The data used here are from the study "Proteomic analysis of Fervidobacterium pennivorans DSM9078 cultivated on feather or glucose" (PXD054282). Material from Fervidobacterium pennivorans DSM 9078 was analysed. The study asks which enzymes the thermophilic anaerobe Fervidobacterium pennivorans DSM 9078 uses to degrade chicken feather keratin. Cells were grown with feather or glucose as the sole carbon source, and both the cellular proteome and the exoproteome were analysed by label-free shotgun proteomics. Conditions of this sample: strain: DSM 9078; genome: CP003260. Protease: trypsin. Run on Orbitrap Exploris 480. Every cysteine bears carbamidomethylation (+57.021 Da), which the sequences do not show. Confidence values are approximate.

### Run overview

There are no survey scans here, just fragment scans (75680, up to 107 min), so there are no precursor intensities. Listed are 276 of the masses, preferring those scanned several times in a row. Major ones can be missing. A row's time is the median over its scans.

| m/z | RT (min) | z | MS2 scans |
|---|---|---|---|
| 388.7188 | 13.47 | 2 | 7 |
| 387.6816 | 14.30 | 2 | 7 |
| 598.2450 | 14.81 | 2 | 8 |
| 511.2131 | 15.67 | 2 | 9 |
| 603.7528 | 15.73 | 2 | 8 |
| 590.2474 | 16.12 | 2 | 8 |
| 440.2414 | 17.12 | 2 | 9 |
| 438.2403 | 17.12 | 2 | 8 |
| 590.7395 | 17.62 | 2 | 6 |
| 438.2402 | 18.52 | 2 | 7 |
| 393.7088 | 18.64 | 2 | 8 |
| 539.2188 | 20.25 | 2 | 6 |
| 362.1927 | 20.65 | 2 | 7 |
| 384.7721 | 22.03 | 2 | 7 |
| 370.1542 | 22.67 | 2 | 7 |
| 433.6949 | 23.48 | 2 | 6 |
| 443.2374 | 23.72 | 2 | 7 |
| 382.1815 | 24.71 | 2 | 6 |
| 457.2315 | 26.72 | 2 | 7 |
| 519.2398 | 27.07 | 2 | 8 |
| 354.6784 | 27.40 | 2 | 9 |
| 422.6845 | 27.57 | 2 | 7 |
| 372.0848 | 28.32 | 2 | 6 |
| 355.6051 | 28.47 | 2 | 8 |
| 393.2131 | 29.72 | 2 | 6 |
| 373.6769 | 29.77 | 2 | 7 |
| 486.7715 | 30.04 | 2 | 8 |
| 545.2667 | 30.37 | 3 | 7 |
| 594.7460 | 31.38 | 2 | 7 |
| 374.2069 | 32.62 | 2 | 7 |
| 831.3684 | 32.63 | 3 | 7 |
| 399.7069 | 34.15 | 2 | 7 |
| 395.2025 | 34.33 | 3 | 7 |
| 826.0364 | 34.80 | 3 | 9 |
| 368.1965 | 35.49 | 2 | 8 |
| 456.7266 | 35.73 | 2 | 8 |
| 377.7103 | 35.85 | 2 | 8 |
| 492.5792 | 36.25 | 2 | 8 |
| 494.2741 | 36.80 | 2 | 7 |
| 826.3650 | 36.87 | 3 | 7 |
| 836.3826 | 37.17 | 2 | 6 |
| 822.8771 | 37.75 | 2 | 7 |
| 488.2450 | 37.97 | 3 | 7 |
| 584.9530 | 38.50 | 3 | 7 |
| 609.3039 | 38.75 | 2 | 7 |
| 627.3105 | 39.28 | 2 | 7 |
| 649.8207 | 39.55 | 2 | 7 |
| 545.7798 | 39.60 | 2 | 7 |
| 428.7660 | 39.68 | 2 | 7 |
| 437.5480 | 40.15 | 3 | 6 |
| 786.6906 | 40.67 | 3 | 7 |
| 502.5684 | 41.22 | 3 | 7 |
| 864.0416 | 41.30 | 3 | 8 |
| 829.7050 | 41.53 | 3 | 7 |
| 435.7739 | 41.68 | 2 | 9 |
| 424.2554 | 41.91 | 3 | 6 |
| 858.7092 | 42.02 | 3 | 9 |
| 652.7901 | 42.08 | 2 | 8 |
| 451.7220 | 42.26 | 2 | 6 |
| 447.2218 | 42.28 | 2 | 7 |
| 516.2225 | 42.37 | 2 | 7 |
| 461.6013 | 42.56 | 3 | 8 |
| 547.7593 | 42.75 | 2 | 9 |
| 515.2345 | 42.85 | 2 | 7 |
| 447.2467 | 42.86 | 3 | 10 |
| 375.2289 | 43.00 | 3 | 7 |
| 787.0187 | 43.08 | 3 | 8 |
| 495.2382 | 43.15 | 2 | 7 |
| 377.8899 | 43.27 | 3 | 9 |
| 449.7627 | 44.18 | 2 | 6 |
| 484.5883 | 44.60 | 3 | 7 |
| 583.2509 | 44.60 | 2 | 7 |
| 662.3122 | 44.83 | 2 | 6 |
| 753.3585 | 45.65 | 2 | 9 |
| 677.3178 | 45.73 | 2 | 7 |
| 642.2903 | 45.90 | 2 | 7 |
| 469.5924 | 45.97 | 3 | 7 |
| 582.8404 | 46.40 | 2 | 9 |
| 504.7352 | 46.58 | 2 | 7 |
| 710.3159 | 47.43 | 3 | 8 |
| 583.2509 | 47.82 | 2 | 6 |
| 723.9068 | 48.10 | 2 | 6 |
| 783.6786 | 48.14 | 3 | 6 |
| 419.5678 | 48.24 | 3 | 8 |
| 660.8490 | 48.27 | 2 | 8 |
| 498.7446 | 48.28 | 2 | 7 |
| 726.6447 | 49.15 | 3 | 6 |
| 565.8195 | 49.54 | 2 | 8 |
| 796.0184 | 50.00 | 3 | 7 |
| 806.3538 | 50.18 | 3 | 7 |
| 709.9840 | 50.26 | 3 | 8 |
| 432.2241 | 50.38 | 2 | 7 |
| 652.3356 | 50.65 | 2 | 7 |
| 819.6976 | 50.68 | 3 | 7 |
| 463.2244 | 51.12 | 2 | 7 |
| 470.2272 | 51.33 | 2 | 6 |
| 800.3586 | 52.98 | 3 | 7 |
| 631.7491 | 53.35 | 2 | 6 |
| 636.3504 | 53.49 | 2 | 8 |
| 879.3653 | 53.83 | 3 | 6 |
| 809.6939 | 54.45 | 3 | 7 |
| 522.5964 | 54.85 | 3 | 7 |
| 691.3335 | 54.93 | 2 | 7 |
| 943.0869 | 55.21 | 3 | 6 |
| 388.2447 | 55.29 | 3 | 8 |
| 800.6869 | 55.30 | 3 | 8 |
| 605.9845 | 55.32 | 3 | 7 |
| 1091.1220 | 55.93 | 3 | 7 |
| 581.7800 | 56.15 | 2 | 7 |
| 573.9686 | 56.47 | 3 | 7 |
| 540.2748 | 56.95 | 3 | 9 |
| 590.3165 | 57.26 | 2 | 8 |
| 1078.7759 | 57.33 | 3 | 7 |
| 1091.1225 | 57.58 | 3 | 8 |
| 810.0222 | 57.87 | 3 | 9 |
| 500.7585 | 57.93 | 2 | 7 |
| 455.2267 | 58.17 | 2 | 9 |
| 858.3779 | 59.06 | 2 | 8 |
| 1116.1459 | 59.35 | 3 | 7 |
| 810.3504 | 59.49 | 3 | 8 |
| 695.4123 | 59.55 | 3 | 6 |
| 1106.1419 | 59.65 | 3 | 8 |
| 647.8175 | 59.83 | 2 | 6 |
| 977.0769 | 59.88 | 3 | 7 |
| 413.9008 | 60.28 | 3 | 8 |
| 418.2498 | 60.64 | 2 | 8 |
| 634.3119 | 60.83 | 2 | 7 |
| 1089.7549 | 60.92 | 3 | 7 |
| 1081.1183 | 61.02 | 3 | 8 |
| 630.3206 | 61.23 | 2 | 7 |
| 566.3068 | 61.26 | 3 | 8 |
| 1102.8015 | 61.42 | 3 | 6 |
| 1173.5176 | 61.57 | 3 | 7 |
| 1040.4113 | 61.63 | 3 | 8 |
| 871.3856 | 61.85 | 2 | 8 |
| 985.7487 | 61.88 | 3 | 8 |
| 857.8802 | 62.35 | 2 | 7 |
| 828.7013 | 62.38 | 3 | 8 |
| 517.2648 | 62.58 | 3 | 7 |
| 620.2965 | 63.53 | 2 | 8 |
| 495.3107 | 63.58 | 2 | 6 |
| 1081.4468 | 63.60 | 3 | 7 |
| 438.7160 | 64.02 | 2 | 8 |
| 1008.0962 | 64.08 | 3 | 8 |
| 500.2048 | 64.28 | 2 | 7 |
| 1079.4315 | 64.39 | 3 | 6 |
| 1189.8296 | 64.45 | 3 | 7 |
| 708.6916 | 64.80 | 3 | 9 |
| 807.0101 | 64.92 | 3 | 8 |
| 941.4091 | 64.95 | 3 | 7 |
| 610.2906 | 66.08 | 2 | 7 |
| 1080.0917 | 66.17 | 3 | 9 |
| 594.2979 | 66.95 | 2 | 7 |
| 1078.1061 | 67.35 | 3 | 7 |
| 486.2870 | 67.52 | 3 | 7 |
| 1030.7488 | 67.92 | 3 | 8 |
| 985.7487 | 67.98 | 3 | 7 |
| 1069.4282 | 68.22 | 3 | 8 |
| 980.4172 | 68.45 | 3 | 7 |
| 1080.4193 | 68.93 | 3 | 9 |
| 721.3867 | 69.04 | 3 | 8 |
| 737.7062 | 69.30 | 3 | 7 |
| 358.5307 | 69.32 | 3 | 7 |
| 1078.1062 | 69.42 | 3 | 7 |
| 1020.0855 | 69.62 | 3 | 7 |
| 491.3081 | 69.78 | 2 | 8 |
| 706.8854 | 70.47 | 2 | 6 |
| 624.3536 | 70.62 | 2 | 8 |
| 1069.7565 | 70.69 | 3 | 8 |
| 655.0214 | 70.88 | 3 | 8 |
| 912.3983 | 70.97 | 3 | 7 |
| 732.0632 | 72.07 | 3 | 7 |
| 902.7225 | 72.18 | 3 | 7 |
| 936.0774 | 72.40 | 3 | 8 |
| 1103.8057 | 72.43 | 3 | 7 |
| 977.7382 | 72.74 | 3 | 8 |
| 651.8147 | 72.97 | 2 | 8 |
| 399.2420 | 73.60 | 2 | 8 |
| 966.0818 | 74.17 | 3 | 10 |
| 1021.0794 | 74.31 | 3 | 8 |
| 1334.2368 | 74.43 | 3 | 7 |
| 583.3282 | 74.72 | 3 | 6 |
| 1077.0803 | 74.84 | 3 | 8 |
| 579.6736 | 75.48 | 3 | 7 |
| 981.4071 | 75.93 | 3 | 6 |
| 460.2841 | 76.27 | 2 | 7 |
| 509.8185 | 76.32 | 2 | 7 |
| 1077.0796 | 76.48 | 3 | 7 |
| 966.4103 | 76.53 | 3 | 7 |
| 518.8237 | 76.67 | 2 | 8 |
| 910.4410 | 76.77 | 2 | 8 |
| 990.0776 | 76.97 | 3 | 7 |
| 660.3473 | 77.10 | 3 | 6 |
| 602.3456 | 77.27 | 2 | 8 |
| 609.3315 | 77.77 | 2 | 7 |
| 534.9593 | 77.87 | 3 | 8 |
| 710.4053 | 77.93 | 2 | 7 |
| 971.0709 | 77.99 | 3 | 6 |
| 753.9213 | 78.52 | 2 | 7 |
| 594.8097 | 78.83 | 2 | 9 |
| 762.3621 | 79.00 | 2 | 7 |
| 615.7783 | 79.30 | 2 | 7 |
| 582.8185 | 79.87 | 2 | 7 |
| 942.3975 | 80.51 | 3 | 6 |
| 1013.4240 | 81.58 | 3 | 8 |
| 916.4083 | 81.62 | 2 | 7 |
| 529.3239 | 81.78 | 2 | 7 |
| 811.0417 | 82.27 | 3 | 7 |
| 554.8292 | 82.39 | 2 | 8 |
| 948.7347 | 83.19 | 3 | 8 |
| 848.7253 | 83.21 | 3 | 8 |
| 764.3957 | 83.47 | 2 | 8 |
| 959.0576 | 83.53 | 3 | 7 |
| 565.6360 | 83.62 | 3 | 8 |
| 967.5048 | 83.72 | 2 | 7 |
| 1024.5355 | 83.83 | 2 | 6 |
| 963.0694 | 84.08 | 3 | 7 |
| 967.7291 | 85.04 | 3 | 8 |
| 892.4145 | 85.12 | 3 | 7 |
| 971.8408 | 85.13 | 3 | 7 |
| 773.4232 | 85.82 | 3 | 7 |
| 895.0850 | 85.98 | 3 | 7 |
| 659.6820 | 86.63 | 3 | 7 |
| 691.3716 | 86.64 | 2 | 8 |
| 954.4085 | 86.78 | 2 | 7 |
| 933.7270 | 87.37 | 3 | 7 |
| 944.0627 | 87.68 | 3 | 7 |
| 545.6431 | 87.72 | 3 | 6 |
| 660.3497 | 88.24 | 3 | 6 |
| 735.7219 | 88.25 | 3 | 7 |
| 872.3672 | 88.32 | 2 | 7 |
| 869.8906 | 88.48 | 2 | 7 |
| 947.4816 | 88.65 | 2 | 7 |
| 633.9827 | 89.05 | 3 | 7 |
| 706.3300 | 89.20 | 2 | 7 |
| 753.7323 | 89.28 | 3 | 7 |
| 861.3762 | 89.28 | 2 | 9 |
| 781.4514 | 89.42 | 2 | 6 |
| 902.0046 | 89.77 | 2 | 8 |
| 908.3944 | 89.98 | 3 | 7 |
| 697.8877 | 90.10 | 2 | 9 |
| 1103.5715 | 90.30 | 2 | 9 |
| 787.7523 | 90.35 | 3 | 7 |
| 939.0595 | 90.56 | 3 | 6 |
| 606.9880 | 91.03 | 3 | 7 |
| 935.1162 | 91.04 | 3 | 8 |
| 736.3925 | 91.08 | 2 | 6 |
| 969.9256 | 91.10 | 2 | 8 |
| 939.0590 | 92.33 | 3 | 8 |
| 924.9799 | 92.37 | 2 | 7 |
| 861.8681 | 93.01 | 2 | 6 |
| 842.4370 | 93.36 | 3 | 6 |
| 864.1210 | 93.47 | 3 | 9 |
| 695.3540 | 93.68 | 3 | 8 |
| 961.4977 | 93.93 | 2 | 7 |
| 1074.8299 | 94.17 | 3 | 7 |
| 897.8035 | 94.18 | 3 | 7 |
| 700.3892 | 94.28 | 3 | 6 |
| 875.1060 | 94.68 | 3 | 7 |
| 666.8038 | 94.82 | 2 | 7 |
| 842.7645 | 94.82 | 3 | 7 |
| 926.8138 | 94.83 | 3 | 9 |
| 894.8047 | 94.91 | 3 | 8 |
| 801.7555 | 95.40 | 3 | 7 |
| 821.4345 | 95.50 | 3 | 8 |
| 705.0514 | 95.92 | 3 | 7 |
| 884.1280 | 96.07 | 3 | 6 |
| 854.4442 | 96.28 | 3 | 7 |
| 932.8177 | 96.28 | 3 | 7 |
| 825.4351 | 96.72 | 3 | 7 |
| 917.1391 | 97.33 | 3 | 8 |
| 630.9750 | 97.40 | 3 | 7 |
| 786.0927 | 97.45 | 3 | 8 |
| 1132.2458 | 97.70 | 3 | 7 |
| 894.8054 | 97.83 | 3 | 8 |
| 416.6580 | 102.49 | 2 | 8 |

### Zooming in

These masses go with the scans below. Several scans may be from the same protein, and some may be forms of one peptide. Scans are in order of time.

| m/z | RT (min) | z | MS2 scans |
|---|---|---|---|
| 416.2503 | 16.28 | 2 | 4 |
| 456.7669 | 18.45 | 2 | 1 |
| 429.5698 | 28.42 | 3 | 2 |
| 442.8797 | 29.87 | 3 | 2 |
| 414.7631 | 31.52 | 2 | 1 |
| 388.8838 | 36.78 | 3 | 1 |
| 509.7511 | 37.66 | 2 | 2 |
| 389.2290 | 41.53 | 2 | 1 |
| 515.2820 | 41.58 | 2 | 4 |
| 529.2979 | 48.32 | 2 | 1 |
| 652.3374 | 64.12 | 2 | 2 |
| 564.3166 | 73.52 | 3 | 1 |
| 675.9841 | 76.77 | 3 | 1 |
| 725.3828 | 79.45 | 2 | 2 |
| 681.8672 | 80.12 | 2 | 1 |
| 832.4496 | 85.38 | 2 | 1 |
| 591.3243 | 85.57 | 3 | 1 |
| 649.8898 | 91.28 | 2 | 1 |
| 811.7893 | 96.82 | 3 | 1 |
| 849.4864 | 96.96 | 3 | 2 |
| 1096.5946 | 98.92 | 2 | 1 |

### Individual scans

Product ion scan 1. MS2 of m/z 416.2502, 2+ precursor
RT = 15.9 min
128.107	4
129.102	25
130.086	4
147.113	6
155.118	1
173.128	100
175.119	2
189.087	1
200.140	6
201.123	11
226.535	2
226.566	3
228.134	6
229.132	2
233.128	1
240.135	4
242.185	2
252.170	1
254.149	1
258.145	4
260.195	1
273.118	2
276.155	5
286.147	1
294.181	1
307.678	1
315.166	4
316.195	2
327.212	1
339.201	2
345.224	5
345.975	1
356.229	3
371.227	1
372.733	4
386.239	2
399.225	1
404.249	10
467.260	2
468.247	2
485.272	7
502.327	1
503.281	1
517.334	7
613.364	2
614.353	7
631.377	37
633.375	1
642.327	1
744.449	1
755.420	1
Peak labels: 147.113 = y1 +K, 276.155 = y2 +E, 404.249 = y3 +K, 517.334 = y4 +L, 631.377 = y5 +N, 316.195 = y5++, 372.733 = y6++ +I, 201.123 = b2 +SI, 315.166 = b3 +N, 129.102 = y1-H2O, 130.086 = y1-NH3, 258.145 = y2-H2O, 386.239 = y3-H2O, 613.364 = y5-H2O, 614.353 = y5-NH3, 307.678 = y5-NH3++, 173.128 = a2, 200.140 = int(IN-CO), 228.134 = int(IN), 242.185 = int(LK), 356.229 = int(NLK), 371.227 = int(LKE), 485.272 = int(NLKE)
Rank 1: SINLKEK (high, 99%)
Source protein: Amidohydrolase, imidazolonepropionase (Ferpe_0662, H9UB97)

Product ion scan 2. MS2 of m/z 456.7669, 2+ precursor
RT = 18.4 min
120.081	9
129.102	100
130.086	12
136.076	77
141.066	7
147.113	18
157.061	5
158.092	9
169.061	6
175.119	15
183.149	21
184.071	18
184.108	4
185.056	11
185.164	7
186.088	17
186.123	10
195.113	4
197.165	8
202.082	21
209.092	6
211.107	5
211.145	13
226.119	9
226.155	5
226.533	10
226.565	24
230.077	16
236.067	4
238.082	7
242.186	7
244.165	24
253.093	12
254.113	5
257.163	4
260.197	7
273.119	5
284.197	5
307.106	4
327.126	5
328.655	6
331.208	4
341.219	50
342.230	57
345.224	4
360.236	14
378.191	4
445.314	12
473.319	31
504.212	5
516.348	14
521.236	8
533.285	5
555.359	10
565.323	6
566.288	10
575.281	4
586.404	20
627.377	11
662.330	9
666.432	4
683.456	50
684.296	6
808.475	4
Peak labels: 147.113 = y1 +K, 360.236 = y3 +GR, 473.319 = y4 +I, 586.404 = y5 +L, 683.456 = y6 +P, 342.230 = y6++, 230.077 = b2 +ND, 327.126 = b3 +P, 129.102 = y1-H2O, 130.086 = y1-NH3, 666.432 = y6-NH3, 202.082 = a2, 284.197 = int(LIG)
Rank 1: NDPLIGRK (high, 99%)
Source protein: Pyruvate formate lyase activating protein-like uncharacterized Fe-S protein (Ferpe_1937, H9UEP3)

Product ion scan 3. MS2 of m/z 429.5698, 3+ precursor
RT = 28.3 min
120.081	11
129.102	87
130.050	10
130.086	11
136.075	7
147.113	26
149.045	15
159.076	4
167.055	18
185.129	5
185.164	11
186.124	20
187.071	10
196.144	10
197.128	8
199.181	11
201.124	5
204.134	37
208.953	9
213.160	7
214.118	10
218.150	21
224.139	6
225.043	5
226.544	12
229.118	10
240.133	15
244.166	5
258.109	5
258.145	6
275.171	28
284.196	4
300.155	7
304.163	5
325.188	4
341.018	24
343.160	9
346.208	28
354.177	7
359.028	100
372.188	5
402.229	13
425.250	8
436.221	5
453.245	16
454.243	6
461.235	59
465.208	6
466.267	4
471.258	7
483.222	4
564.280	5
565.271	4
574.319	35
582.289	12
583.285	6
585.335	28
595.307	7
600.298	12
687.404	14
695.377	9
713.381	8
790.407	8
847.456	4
Peak labels: 147.113 = y1 +K, 204.134 = y2 +G, 275.171 = y3 +A, 346.208 = y4 +A, 461.235 = y5 +D, 574.319 = y6 +I, 687.404 = y7 +I, 258.145 = b2 +EK, 372.188 = b3 +N, 471.258 = b4 +V, 600.298 = b5 +E, 713.381 = b6 +I, 129.102 = y1-H2O, 130.086 = y1-NH3, 186.124 = y2-H2O, 240.133 = b2-H2O, 354.177 = b3-H2O, 453.245 = b4-H2O, 582.289 = b5-H2O, 695.377 = b6-H2O, 258.109 = int(DAA), 300.155 = int(IDA), 343.160 = int(NVE)
Rank 1: EKNVEIIDAAGK (high, 99%)
Source protein: Amidohydrolase, imidazolonepropionase (Ferpe_0662, H9UB97)

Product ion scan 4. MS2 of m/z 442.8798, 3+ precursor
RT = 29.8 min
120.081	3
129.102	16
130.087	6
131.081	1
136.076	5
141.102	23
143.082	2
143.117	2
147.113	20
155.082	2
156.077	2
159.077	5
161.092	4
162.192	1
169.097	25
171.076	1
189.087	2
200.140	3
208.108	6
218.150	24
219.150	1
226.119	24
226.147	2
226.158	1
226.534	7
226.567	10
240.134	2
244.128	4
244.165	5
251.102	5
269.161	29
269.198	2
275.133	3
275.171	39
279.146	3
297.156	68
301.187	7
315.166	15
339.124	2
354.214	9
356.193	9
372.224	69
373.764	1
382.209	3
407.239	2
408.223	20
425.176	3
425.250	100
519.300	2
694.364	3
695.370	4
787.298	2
Peak labels: -
Rank 1: no reliable match

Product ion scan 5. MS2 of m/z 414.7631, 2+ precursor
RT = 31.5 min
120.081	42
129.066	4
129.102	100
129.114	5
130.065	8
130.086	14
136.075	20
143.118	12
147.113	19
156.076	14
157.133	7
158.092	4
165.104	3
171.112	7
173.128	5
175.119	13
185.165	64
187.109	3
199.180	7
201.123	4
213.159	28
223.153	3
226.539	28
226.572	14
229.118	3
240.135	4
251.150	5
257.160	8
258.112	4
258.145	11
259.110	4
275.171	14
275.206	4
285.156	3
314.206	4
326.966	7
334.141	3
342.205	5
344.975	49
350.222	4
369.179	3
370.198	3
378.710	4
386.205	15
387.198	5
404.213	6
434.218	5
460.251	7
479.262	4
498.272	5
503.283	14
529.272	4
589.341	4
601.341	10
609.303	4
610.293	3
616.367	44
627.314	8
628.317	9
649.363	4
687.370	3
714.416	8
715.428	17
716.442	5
Peak labels: 147.113 = y1 +K, 275.171 = y2 +Q, 404.213 = y3 +E, 503.283 = y4 +V, 616.367 = y5 +L, 715.428 = y6 +V, 213.159 = b2 +IV, 129.102 = y1-H2O, 130.086 = y1-NH3, 257.160 = y2-H2O, 258.145 = y2-NH3, 386.205 = y3-H2O, 185.165 = a2, 342.205 = int(LVE)
Rank 1: IVLVEQK (high, 98%)
Source protein: UvrABC system protein C (uvrC, H9UB51)

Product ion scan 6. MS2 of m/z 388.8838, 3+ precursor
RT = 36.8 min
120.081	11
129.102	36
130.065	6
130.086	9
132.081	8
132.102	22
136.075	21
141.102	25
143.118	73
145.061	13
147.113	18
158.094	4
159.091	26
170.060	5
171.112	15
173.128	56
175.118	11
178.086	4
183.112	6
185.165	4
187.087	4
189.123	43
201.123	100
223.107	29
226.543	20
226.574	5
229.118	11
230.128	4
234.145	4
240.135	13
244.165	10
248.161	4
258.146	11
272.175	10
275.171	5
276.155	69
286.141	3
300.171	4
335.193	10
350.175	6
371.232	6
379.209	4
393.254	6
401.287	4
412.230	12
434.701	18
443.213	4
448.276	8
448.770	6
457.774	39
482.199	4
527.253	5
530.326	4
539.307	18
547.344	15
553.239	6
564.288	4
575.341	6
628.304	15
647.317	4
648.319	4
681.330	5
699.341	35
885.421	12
Peak labels: 175.118 = y1 +R, 401.287 = y3 +IL, 530.326 = y4 +E, 393.254 = y6++ +RV, 457.774 = y7++ +E, 539.307 = y8++ +Y, 158.094 = y1-NH3, 448.770 = y7-H2O++, 223.107 = a2, 136.075 = imm. Y
Rank 1: SYERVEILR (fairly high, 90%)
Source protein: Pyruvate formate lyase activating protein-like uncharacterized Fe-S protein (Ferpe_1937, H9UEP3)

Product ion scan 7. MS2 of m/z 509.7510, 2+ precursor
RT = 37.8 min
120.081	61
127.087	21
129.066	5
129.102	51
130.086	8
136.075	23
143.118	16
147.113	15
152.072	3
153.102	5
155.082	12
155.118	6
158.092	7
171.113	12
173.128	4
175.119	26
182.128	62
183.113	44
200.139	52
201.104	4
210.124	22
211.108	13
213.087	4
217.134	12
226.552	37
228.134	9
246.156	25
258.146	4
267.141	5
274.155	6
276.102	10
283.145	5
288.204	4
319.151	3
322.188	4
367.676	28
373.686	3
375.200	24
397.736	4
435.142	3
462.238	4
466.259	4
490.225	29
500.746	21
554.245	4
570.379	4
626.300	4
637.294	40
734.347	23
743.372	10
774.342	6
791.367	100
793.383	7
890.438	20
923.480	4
Peak labels: 175.119 = y1 +R, 246.156 = y2 +A, 375.200 = y3 +E, 490.225 = y4 +D, 637.294 = y5 +F, 319.151 = y5++, 734.347 = y6 +P, 367.676 = y6++, 791.367 = y7 +G, 890.438 = y8 +V, 228.134 = b2 +QV, 158.092 = y1-NH3, 774.342 = y7-NH3, 210.124 = b2-H2O, 211.108 = b2-NH3, 200.139 = a2, 500.746 = prec-H2O++, 127.087 = int(GP-CO), 155.082 = int(GP), 120.081 = imm. F
Rank 1: QVGPFDEAR (high, 99%)
Source protein: Pyruvate formate lyase activating protein-like uncharacterized Fe-S protein (Ferpe_1937, H9UEP3)

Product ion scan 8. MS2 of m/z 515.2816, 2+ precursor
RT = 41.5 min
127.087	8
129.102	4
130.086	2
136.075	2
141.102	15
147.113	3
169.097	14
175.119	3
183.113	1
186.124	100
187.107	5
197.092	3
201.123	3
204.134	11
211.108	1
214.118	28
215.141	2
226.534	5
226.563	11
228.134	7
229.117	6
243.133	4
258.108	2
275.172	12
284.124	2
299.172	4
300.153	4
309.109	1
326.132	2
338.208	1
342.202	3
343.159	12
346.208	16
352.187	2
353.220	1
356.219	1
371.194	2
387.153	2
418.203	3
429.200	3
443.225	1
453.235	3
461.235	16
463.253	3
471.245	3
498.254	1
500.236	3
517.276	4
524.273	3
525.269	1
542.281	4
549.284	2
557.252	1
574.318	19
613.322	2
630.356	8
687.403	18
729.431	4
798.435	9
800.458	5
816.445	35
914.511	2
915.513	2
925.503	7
Compared with scan 3, the neutral mass is about 257.14 Da lighter. Recurring here: scan 3's y1, y2, y3, y4, y5, y6 and y7. Moved by the same mass: scan 3's b4 to 214.118 (b2 here), b5 to 343.159 (b3 here).
Peak labels: 147.113 = y1 +K, 204.134 = y2 +G, 275.172 = y3 +A, 346.208 = y4 +A, 461.235 = y5 +D, 574.318 = y6 +I, 687.403 = y7 +I, 816.445 = y8 +E, 915.513 = y9 +V, 214.118 = b2 +NV, 343.159 = b3 +E, 129.102 = y1-H2O, 130.086 = y1-NH3, 187.107 = y2-NH3, 443.225 = y5-H2O, 798.435 = y8-H2O, 197.092 = b2-NH3, 326.132 = b3-NH3, 186.124 = a2, 201.123 = int(VE-CO), 211.108 = int(VE-H2O), 229.117 = int(VE), 243.133 = int(EI), 258.108 = int(DAA), 300.153 = int(IDA), 338.208 = int(EII-H2O), 342.202 = int(VEI), 356.219 = int(EII), 371.194 = int(IDAA), 471.245 = int(EIID)
Rank 1: NVEIIDAAGK (high, 99%)
Source protein: Amidohydrolase, imidazolonepropionase (Ferpe_0662, H9UB97)
Looks chimeric with: INAVIVGADR (2+, m/z 514.30): 175.119 = y1, 228.134 = b2, 299.172 = b3, 418.203 = y4, 517.276 = y5, 630.356 = y6, 800.458 = y8

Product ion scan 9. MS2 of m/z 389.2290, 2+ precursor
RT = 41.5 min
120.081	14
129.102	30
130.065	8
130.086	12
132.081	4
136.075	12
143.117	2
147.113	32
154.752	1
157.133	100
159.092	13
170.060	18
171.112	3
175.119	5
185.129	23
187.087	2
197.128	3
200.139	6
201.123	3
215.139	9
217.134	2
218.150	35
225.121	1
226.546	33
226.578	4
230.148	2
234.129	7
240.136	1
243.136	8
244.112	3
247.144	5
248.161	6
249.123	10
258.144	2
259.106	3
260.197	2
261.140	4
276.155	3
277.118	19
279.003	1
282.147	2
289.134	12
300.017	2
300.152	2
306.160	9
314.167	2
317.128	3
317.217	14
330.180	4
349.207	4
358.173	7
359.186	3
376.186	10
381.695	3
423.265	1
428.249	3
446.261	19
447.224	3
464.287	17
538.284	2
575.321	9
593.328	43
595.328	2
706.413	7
Peak labels: 147.113 = y1 +K, 218.150 = y2 +A, 317.217 = y3 +V, 464.287 = y4 +F, 593.328 = y5 +E, 706.413 = y6 +L, 185.129 = b2 +AL, 314.167 = b3 +E, 129.102 = y1-H2O, 130.086 = y1-NH3, 200.139 = y2-H2O, 201.123 = y2-NH3, 575.321 = y5-H2O, 157.133 = a2, 143.117 = int(VA-CO), 171.112 = int(VA), 215.139 = int(LE-CO), 225.121 = int(LE-H2O), 243.136 = int(LE), 247.144 = int(FV), 249.123 = int(EF-CO), 259.106 = int(EF-H2O), 277.118 = int(EF), 358.173 = int(EFV-H2O), 376.186 = int(EFV), 447.224 = int(EFVA), 120.081 = imm. F
Rank 1: ALEFVAK (high, 99%)
Source protein: Pyruvate formate lyase activating protein-like uncharacterized Fe-S protein (Ferpe_1937, H9UEP3)

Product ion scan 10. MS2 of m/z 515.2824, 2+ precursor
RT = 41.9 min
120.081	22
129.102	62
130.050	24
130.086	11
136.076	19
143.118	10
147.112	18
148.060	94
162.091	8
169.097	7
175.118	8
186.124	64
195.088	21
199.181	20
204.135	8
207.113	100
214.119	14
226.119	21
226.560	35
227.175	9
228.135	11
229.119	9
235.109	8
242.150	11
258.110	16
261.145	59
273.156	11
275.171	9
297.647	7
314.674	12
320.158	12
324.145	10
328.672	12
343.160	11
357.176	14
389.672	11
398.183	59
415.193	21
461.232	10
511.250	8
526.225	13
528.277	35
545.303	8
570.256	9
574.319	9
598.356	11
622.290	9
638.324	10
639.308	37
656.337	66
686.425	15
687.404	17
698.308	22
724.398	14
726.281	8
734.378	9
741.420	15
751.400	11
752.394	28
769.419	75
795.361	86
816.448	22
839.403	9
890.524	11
The same precursor as scan 8 and at about the same time. The peaks in common include that scan's b3, y1, y2, y3, y5, y6, y7 and y8.
Peak labels: 147.112 = y1 +K, 204.135 = y2 +G, 275.171 = y3 +A, 461.232 = y5 +DA, 574.319 = y6 +I, 687.404 = y7 +I, 816.448 = y8 +E, 214.119 = b2 +NV, 343.160 = b3 +E, 129.102 = y1-H2O, 130.086 = y1-NH3, 186.124 = a2
Rank 1: NVEIIDAAGK (fairly high, 90%)
Source protein: Amidohydrolase, imidazolonepropionase (Ferpe_0662, H9UB97)

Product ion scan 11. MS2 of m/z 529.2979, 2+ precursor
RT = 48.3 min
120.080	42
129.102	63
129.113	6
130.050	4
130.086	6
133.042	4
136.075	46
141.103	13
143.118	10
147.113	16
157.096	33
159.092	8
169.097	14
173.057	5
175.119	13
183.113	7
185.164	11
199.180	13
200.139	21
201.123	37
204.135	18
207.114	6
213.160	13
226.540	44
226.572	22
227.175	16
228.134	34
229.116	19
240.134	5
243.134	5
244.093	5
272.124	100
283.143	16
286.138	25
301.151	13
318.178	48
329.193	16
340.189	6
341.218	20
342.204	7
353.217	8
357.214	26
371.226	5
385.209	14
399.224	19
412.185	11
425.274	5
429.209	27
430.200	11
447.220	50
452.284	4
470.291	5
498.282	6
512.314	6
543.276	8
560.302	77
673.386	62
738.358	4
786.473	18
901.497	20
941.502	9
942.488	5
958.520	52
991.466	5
Peak labels: 147.113 = y1 +K, 204.135 = y2 +G, 318.178 = y3 +N, 447.220 = y4 +E, 560.302 = y5 +I, 673.386 = y6 +L, 786.473 = y7 +L, 901.497 = y8 +D, 958.520 = y9 +G, 157.096 = b2 +VG, 272.124 = b3 +D, 385.209 = b4 +L, 130.086 = y1-NH3, 301.151 = y3-NH3, 429.209 = y4-H2O, 543.276 = y5-NH3, 941.502 = y9-NH3, 129.102 = a2, 357.214 = a4, 173.057 = int(GD), 199.180 = int(LL-CO), 201.123 = int(DL-CO), 227.175 = int(LL), 229.116 = int(DL), 243.134 = int(IE), 244.093 = int(EN), 286.138 = int(GDL), 342.204 = int(DLL), 399.224 = int(GDLL)
Rank 1: VGDLLIENGK (low, 50%); alternatively VGDILIENGK (low, 50%)
I/L variants: identical fragment masses.
Source protein: Amidohydrolase, imidazolonepropionase (Ferpe_0662, H9UB97)

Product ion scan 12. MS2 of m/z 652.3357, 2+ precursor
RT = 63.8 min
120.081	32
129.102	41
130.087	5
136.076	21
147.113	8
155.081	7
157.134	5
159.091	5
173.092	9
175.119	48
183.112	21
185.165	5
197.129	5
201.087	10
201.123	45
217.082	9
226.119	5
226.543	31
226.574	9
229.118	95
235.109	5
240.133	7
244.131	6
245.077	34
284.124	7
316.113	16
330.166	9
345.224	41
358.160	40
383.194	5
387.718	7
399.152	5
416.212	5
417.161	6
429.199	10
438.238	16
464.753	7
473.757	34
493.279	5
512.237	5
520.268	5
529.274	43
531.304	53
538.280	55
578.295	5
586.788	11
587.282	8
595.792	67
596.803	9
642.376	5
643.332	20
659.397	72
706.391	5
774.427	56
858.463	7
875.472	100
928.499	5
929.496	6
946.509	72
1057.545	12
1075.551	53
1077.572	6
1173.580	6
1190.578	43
Peak labels: -
Rank 1: no confident match

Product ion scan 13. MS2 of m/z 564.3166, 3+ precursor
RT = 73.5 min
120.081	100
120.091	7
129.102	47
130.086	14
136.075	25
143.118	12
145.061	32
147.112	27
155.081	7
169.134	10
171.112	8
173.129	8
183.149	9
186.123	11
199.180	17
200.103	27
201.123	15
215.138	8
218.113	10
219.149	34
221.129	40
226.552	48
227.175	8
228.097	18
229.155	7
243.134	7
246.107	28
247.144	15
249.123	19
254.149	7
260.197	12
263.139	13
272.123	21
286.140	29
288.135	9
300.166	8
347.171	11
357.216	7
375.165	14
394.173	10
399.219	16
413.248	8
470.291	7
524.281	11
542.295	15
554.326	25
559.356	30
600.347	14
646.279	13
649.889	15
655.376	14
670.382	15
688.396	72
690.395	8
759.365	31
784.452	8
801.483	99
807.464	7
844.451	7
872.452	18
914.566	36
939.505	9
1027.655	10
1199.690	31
Peak labels: 147.112 = y1 +K, 260.197 = y2 +I, 559.356 = y5 +NGK, 688.396 = y6 +E, 801.483 = y7 +I, 914.566 = y8 +L, 1027.655 = y9 +L, 1199.690 = y11 +GD, 600.347 = y11++, 649.889 = y12++ +V, 145.061 = b2 +SG, 246.107 = b3 +T, 129.102 = y1-H2O, 130.086 = y1-NH3, 670.382 = y6-H2O, 784.452 = y7-NH3, 228.097 = b3-H2O, 375.165 = b4-H2O, 646.279 = b7-H2O, 759.365 = b8-H2O, 872.452 = b9-H2O, 218.113 = a3, 186.123 = int(GK), 199.180 = int(LL-CO), 215.138 = int(IE-CO), 219.149 = int(FV-CO), 221.129 = int(TF-CO), 227.175 = int(LL), 243.134 = int(IE), 247.144 = int(FV), 249.123 = int(TF), 272.123 = int(VGD), 286.140 = int(GDL), 300.166 = int(NGK), 413.248 = int(NGKI), 120.081 = imm. F
Rank 1: SGTFVGDLLIENGKIK (high, 99%)
Source protein: Amidohydrolase, imidazolonepropionase (Ferpe_0662, H9UB97)

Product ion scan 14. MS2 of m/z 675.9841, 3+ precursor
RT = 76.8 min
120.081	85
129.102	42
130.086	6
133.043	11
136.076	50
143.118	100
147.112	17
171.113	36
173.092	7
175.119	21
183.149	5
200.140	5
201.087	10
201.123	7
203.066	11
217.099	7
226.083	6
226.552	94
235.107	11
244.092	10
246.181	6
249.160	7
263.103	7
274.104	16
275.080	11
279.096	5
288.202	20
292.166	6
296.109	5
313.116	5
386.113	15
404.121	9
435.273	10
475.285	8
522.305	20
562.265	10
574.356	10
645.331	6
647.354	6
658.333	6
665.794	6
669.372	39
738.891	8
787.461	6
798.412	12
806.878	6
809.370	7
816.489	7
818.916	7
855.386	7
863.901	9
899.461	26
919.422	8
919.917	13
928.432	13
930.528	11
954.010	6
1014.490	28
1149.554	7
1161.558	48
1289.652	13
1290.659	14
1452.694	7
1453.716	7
Peak labels: 175.119 = y1 +R, 288.202 = y2 +I, 435.273 = y3 +F, 522.305 = y4 +S, 669.372 = y5 +F, 798.412 = y6 +E, 899.461 = y7 +T, 1014.490 = y8 +D, 1161.558 = y9 +F, 1289.652 = y10 +K, 645.331 = y10++, 806.878 = y12++ +CY, 863.901 = y13++ +N, 928.432 = y14++ +E, 171.113 = b2 +AV, 855.386 = y13-NH3++, 919.422 = y14-H2O++, 919.917 = y14-NH3++, 143.118 = a2, 217.099 = int(FS-H2O), 226.083 = int(EN-H2O), 235.107 = int(FS), 244.092 = int(EN), 263.103 = int(FD), 275.080 = int(NC), 292.166 = int(YK), 386.113 = int(ENC-H2O), 404.121 = int(ENC), 120.081 = imm. F, 133.043 = imm. C(cam), 136.076 = imm. Y, 1290.659 = y10 isotope
Rank 1: AVENCYKFDTEFSFIR (high, 99%)
Source protein: Zn-dependent protease with chaperone function (Ferpe_1809, H9UEB9)

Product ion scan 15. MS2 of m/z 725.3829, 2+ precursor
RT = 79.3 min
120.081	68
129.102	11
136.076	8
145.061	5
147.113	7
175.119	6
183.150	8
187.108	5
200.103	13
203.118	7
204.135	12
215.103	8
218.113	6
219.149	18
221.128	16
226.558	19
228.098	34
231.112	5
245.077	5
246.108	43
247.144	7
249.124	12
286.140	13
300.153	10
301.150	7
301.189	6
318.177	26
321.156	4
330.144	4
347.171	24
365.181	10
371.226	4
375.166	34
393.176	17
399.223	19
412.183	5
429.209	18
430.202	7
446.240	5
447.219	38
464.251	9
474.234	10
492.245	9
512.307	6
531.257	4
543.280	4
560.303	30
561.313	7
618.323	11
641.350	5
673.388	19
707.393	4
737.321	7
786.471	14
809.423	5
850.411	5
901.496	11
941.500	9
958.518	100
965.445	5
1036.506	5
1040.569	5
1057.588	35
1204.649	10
Peak labels: 147.113 = y1 +K, 204.135 = y2 +G, 318.177 = y3 +N, 447.219 = y4 +E, 560.303 = y5 +I, 673.388 = y6 +L, 786.471 = y7 +L, 901.496 = y8 +D, 958.518 = y9 +G, 1057.588 = y10 +V, 1204.649 = y11 +F, 145.061 = b2 +SG, 246.108 = b3 +T, 393.176 = b4 +F, 492.245 = b5 +V, 129.102 = y1-H2O, 187.108 = y2-NH3, 301.150 = y3-NH3, 429.209 = y4-H2O, 543.280 = y5-NH3, 941.500 = y9-NH3, 1040.569 = y10-NH3, 228.098 = b3-H2O, 375.166 = b4-H2O, 474.234 = b5-H2O, 531.257 = b6-H2O, 218.113 = a3, 365.181 = a4, 464.251 = a5, 219.149 = int(FV-CO), 221.128 = int(TF-CO), 231.112 = int(TF-H2O), 247.144 = int(FV), 249.124 = int(TF), 286.140 = int(GDL), 399.223 = int(GDLL), 120.081 = imm. F
Rank 1: SGTFVGDLLIENGK (low, 50%); alternatively SGTFVGDILIENGK (low, 50%)
I/L variants: identical fragment masses.
Source protein: Amidohydrolase, imidazolonepropionase (Ferpe_0662, H9UB97)

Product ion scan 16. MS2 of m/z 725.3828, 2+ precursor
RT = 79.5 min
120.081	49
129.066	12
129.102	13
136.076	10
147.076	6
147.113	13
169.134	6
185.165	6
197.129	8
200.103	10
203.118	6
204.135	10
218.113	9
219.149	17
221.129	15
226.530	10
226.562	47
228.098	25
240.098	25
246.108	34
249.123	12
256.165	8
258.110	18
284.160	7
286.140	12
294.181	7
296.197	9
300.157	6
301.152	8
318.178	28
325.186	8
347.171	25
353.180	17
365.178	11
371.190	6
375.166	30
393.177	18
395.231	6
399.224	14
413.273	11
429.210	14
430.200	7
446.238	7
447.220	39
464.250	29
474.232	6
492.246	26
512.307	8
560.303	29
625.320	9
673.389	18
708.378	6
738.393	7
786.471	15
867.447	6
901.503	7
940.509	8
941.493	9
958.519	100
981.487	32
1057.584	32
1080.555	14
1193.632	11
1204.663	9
Peak labels: 147.113 = y1 +K, 204.135 = y2 +G, 318.178 = y3 +N, 447.220 = y4 +E, 560.303 = y5 +I, 673.389 = y6 +L, 786.471 = y7 +L, 901.503 = y8 +D, 958.519 = y9 +G, 1057.584 = y10 +V, 1204.663 = y11 +F, 246.108 = b3 +SGT, 393.177 = b4 +F, 492.246 = b5 +V, 129.102 = y1-H2O, 301.152 = y3-NH3, 429.210 = y4-H2O, 940.509 = y9-H2O, 941.493 = y9-NH3, 228.098 = b3-H2O, 375.166 = b4-H2O, 474.232 = b5-H2O, 218.113 = a3, 464.250 = a5, 221.129 = int(TF-CO), 249.123 = int(TF), 286.140 = int(GDL), 399.224 = int(GDLL), 120.081 = imm. F
Rank 1: SGTFVGDLLIENGK (low, 50%); alternatively SGTFVGDILIENGK (low, 50%)
I/L variants: identical fragment masses.
Source protein: Amidohydrolase, imidazolonepropionase (Ferpe_0662, H9UB97)

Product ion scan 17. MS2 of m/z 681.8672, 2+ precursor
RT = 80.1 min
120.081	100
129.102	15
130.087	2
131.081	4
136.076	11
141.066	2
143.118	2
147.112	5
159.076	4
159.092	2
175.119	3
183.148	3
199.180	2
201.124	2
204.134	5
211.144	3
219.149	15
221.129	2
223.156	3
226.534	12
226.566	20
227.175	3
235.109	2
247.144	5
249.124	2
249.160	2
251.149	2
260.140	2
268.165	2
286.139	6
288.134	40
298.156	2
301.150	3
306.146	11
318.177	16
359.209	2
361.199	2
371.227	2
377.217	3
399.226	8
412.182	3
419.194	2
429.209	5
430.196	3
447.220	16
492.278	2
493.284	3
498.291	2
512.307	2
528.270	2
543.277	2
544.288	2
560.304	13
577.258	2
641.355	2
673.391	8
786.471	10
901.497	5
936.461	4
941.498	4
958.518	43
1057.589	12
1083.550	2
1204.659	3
Peak labels: 147.112 = y1 +K, 204.134 = y2 +G, 318.177 = y3 +N, 447.220 = y4 +E, 560.304 = y5 +I, 673.391 = y6 +L, 786.471 = y7 +L, 901.497 = y8 +D, 958.518 = y9 +G, 1057.589 = y10 +V, 1204.659 = y11 +F, 159.076 = b2 +GT, 306.146 = b3 +F, 577.258 = b6 +VGD, 129.102 = y1-H2O, 130.087 = y1-NH3, 301.150 = y3-NH3, 429.209 = y4-H2O, 430.196 = y4-NH3, 543.277 = y5-NH3, 941.498 = y9-NH3, 141.066 = b2-H2O, 288.134 = b3-H2O, 131.081 = a2, 199.180 = int(LL-CO), 219.149 = int(FV-CO), 221.129 = int(TF-CO), 227.175 = int(LL), 247.144 = int(FV), 249.124 = int(TF), 286.139 = int(GDL), 399.226 = int(GDLL), 419.194 = int(FVGD), 120.081 = imm. F
Rank 1: GTFVGDLLIENGK (low, 50%); alternatively GTFVGDILIENGK (low, 50%)
I/L variants: identical fragment masses.
Source protein: Amidohydrolase, imidazolonepropionase (Ferpe_0662, H9UB97)

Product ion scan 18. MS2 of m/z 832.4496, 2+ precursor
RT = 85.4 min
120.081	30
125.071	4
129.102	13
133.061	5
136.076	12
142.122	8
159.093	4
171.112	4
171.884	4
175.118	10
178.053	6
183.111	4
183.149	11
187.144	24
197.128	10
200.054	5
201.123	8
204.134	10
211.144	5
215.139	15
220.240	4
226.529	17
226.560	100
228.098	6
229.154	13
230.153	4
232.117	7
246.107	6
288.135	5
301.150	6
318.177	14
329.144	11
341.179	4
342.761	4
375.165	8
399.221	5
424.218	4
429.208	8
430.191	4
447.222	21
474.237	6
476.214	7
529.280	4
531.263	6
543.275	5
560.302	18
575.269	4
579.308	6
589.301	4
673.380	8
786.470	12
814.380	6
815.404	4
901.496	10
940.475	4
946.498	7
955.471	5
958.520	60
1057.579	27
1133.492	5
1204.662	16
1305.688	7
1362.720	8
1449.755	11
Peak labels: 204.134 = y2 +GK, 318.177 = y3 +N, 447.222 = y4 +E, 560.302 = y5 +I, 673.380 = y6 +L, 786.470 = y7 +L, 901.496 = y8 +D, 958.520 = y9 +G, 1057.579 = y10 +V, 1204.662 = y11 +F, 1362.720 = y13 +GT, 1449.755 = y14 +S, 215.139 = b2 +IT, 129.102 = y1-H2O, 301.150 = y3-NH3, 429.208 = y4-H2O, 430.191 = y4-NH3, 543.275 = y5-NH3, 197.128 = b2-H2O, 341.179 = b4-H2O, 589.301 = b6-H2O, 187.144 = a2, 228.098 = int(TSG-H2O), 246.107 = int(TSG), 399.221 = int(GDLL), 120.081 = imm. F
Rank 1: ITSGTFVGDLLIENGK (low, 50%); alternatively ITSGTFVGDILIENGK (low, 50%)
I/L variants: identical fragment masses.
Source protein: Amidohydrolase, imidazolonepropionase (Ferpe_0662, H9UB97)

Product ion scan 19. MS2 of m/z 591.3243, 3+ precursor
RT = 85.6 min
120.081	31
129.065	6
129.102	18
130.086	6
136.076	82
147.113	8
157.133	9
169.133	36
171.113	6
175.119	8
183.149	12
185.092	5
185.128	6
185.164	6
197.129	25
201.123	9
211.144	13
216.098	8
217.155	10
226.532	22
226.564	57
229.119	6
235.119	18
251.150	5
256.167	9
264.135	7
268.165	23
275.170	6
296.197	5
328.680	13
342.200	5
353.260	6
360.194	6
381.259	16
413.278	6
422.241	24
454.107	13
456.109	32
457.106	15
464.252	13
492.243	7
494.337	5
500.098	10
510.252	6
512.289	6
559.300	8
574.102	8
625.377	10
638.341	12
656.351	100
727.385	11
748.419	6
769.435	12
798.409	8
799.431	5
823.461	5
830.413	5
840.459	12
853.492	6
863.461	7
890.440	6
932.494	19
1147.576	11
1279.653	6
Peak labels: 147.113 = y1 +K, 275.170 = y3 +GA, 422.241 = y4 +F, 559.300 = y5 +H, 656.351 = y6 +P, 328.680 = y6++, 769.435 = y7 +I, 932.494 = y8 +Y, 1147.576 = y10 +SQ, 211.144 = b2 +IP, 494.337 = b5 +VAL, 625.377 = b6 +M, 840.459 = b8 +SQ, 129.102 = y1-H2O, 130.086 = y1-NH3, 201.123 = y2-NH3, 183.149 = a2, 129.065 = int(GA), 157.133 = int(AL-CO), 169.133 = int(PV-CO), 171.113 = int(VA), 185.128 = int(AL), 197.129 = int(PV), 216.098 = int(SQ), 235.119 = int(PH), 268.165 = int(PVA), 492.243 = int(SQYI), 512.289 = int(PVALM), 120.081 = imm. F, 136.076 = imm. Y
Rank 1: IPVALMSQYIPHFGAK (high, 99%)
Source protein: Pyruvate formate lyase activating protein-like uncharacterized Fe-S protein (Ferpe_1937, H9UEP3)

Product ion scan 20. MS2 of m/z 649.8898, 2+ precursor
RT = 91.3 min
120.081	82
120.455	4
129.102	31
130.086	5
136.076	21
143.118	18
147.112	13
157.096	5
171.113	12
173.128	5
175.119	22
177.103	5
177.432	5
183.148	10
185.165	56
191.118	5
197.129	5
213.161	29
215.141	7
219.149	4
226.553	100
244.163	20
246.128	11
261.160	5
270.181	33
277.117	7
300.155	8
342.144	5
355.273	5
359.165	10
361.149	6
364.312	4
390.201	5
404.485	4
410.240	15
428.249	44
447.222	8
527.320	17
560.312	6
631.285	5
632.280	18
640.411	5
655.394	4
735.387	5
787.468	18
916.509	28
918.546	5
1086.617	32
Peak labels: 147.112 = y1 +K, 244.163 = y2 +P, 428.249 = y4 +PS, 527.320 = y5 +V, 640.411 = y6 +I, 787.468 = y7 +F, 916.509 = y8 +E, 1086.617 = y10 +GI, 213.161 = b2 +VL, 270.181 = b3 +G, 129.102 = y1-H2O, 130.086 = y1-NH3, 410.240 = y4-H2O, 185.165 = a2, 143.118 = int(LG-CO), 171.113 = int(LG), 197.129 = int(VP), 261.160 = int(FI), 277.117 = int(EF), 300.155 = int(GIE), 390.201 = int(IEF), 447.222 = int(GIEF), 120.081 = imm. F
Rank 1: VLGIEFIVPSPK (high, 99%)
Source protein: UvrABC system protein C (uvrC, H9UB51)

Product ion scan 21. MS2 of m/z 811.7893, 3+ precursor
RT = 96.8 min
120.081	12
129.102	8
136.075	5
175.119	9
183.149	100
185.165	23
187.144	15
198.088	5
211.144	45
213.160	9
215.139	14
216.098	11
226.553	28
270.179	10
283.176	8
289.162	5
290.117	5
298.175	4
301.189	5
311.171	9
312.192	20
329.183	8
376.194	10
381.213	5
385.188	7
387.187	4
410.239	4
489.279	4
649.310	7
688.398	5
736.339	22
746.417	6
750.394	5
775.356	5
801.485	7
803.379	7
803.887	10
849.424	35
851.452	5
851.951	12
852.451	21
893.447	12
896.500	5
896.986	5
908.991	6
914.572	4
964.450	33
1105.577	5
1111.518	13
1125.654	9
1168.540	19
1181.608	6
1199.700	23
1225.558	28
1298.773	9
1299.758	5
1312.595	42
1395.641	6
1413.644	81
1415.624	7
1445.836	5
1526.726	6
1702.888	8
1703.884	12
Relative to scan 13, this peptide measures about 742.42 Da heavier. Recurring here: scan 13's y6, y7, y8 and y11.
Peak labels: 688.398 = y6, 801.485 = y7 +I, 914.572 = y8 +L, 1199.700 = y11 +GDL, 1298.773 = y12 +V, 1445.836 = y13 +F, 896.500 = y17++, 216.098 = b3 +GGT, 329.183 = b4 +L, 129.102 = y1-H2O, 1125.654 = y10-NH3, 198.088 = b3-H2O, 311.171 = b4-H2O, 410.239 = b5-H2O, 301.189 = a4, 120.081 = imm. F
Rank 1: GGTLVTITSGTFVGDLLIENGKIK (fairly high, 90%)
Source protein: Amidohydrolase, imidazolonepropionase (Ferpe_0662, H9UB97)

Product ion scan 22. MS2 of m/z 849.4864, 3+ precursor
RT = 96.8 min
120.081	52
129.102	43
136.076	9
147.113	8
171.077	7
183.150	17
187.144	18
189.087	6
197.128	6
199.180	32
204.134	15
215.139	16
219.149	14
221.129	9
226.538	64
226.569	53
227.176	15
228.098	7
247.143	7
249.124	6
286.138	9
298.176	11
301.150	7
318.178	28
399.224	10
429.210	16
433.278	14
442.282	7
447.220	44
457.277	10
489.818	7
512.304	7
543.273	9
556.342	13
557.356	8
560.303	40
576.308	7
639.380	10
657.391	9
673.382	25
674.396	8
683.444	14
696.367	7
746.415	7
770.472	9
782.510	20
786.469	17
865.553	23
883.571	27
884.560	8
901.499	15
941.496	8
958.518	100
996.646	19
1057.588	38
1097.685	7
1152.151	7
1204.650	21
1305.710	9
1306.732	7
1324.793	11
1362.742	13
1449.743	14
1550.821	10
Peak labels: 147.113 = y1 +K, 204.134 = y2 +G, 318.178 = y3 +N, 447.220 = y4 +E, 560.303 = y5 +I, 673.382 = y6 +L, 786.469 = y7 +L, 901.499 = y8 +D, 958.518 = y9 +G, 1057.588 = y10 +V, 1204.650 = y11 +F, 1305.710 = y12 +T, 1362.742 = y13 +G, 1449.743 = y14 +S, 1550.821 = y15 +T, 227.176 = b2 +LI, 683.444 = b7, 782.510 = b8 +V, 883.571 = b9 +T, 442.282 = b9++, 996.646 = b10 +I, 1097.685 = b11 +T, 129.102 = y1-H2O, 301.150 = y3-NH3, 429.210 = y4-H2O, 543.273 = y5-NH3, 941.496 = y9-NH3, 865.553 = b9-H2O, 433.278 = b9-H2O++, 489.818 = b10-H2O++, 1324.793 = b14-H2O, 199.180 = a2, 171.077 = int(TS-H2O), 187.144 = int(TL-CO), 189.087 = int(TS), 197.128 = int(TL-H2O), 215.139 = int(TL), 219.149 = int(FV-CO), 221.129 = int(TF-CO), 247.143 = int(FV), 249.124 = int(TF), 286.138 = int(GDL), 399.224 = int(GDLL), 120.081 = imm. F
Rank 1: LIKGGTLVTITSGTFVGDLLIENGK (medium, 75%); alternatively LIKGGTLVTITSGTFVGDILIENGK (very low, 25%)
I/L variants: identical fragment masses.
Source protein: Amidohydrolase, imidazolonepropionase (Ferpe_0662, H9UB97)

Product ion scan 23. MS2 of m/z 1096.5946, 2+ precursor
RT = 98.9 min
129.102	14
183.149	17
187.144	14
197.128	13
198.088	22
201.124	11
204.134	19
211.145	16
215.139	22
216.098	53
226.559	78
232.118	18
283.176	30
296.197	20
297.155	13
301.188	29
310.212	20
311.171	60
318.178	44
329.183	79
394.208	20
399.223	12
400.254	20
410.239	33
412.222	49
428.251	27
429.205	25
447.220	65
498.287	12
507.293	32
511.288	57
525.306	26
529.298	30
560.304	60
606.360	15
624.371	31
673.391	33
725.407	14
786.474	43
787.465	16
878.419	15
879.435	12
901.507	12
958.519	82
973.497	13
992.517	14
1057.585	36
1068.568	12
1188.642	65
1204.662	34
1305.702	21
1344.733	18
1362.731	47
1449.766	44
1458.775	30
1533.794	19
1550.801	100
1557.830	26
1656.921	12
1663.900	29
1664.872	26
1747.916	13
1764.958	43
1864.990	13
Relative to scan 21, the neutral mass is about 241.17 Da lighter. Recurring here: scan 21's b3 and b4. Moved by the same mass: that scan's y6 to 447.220 (y4 here), y7 to 560.304 (y5 here), y8 to 673.391 (y6 here), y11 to 958.519 (y9 here), y12 to 1057.585 (y10 here).
Peak labels: 204.134 = y2 +GK, 318.178 = y3 +N, 447.220 = y4 +E, 560.304 = y5 +I, 673.391 = y6 +L, 786.474 = y7 +L, 901.507 = y8 +D, 958.519 = y9 +G, 1057.585 = y10 +V, 1204.662 = y11 +F, 1305.702 = y12 +T, 1362.731 = y13 +G, 1449.766 = y14 +S, 1550.801 = y15 +T, 1663.900 = y16 +I, 1764.958 = y17 +T, 216.098 = b3 +GGT, 329.183 = b4 +L, 428.251 = b5 +V, 529.298 = b6 +T, 129.102 = y1-H2O, 429.205 = y4-H2O, 1344.733 = y13-H2O, 1533.794 = y15-NH3, 1747.916 = y17-NH3, 198.088 = b3-H2O, 311.171 = b4-H2O, 410.239 = b5-H2O, 511.288 = b6-H2O, 624.371 = b7-H2O, 301.188 = a4, 400.254 = a5, 187.144 = int(TL-CO), 197.128 = int(TL-H2O), 201.124 = int(VT), 215.139 = int(TL), 399.223 = int(GDLL)
Rank 1: GGTLVTITSGTFVGDLLIENGK (medium, 75%); alternatively GGTLVTITSGTFVGDILIENGK (very low, 25%)
I/L variants: identical fragment masses.
Source protein: Amidohydrolase, imidazolonepropionase (Ferpe_0662, H9UB97)

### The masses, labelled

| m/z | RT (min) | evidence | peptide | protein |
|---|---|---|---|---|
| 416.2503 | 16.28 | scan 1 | SINLKEK | Amidohydrolase, imidazolonepropionase (H9UB97) |
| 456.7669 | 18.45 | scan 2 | NDPLIGRK | Pyruvate formate lyase activating protein-like uncharacterized Fe-S protein (H9UEP3) |
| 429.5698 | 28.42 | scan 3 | EKNVEIIDAAGK | Amidohydrolase, imidazolonepropionase (H9UB97) |
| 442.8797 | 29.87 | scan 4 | no label | - |
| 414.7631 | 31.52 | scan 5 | IVLVEQK | uvrC |
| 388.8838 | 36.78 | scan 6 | SYERVEILR | Pyruvate formate lyase activating protein-like uncharacterized Fe-S protein (H9UEP3) |
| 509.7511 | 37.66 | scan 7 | QVGPFDEAR | Pyruvate formate lyase activating protein-like uncharacterized Fe-S protein (H9UEP3) |
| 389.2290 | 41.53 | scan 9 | ALEFVAK | Pyruvate formate lyase activating protein-like uncharacterized Fe-S protein (H9UEP3) |
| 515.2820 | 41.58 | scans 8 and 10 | NVEIIDAAGK | Amidohydrolase, imidazolonepropionase (H9UB97) |
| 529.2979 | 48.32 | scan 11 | VGDLLIENGK (I or L uncertain) | Amidohydrolase, imidazolonepropionase (H9UB97) |
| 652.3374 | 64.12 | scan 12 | no label | - |
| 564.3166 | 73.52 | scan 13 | SGTFVGDLLIENGKIK | Amidohydrolase, imidazolonepropionase (H9UB97) |
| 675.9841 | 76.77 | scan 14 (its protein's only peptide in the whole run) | AVENCYKFDTEFSFIR | Zn-dependent protease with chaperone function (H9UEB9) (rests on one peptide) |
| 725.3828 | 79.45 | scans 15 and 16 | SGTFVGDLLIENGK (I or L uncertain) | Amidohydrolase, imidazolonepropionase (H9UB97) |
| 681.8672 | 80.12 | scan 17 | GTFVGDLLIENGK (I or L uncertain) | Amidohydrolase, imidazolonepropionase (H9UB97) |
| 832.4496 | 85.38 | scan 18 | ITSGTFVGDLLIENGK (I or L uncertain) | Amidohydrolase, imidazolonepropionase (H9UB97) |
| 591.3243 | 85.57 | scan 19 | IPVALMSQYIPHFGAK | Pyruvate formate lyase activating protein-like uncharacterized Fe-S protein (H9UEP3) |
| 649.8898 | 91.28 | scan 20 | VLGIEFIVPSPK | uvrC |
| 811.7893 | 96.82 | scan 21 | GGTLVTITSGTFVGDLLIENGKIK | Amidohydrolase, imidazolonepropionase (H9UB97) |
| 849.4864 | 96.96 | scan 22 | LIKGGTLVTITSGTFVGDLLIENGK (I or L uncertain) | Amidohydrolase, imidazolonepropionase (H9UB97) |
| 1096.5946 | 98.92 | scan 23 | GGTLVTITSGTFVGDLLIENGK (I or L uncertain) | Amidohydrolase, imidazolonepropionase (H9UB97) |

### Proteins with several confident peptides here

- Scans 1, 3, 8, 10, 11, 13, 15, 16, 17, 18, 21, 22 and 23: 11 peptides of Amidohydrolase, imidazolonepropionase (Ferpe_0662, H9UB97). These scans cover residues 4-30 and 35-51 of its 386 residues.
- Scans 2, 6, 7, 9 and 19: 5 peptides of Pyruvate formate lyase activating protein-like uncharacterized Fe-S protein (Ferpe_1937, H9UEP3). These scans cover residues 139-147, 191-199, 220-226 and 231-254 of its 295 residues.
- Scans 5 and 20: 2 peptides of UvrABC system protein C (uvrC, H9UB51). These scans cover residues 293-299 and 309-320 of its 563 residues.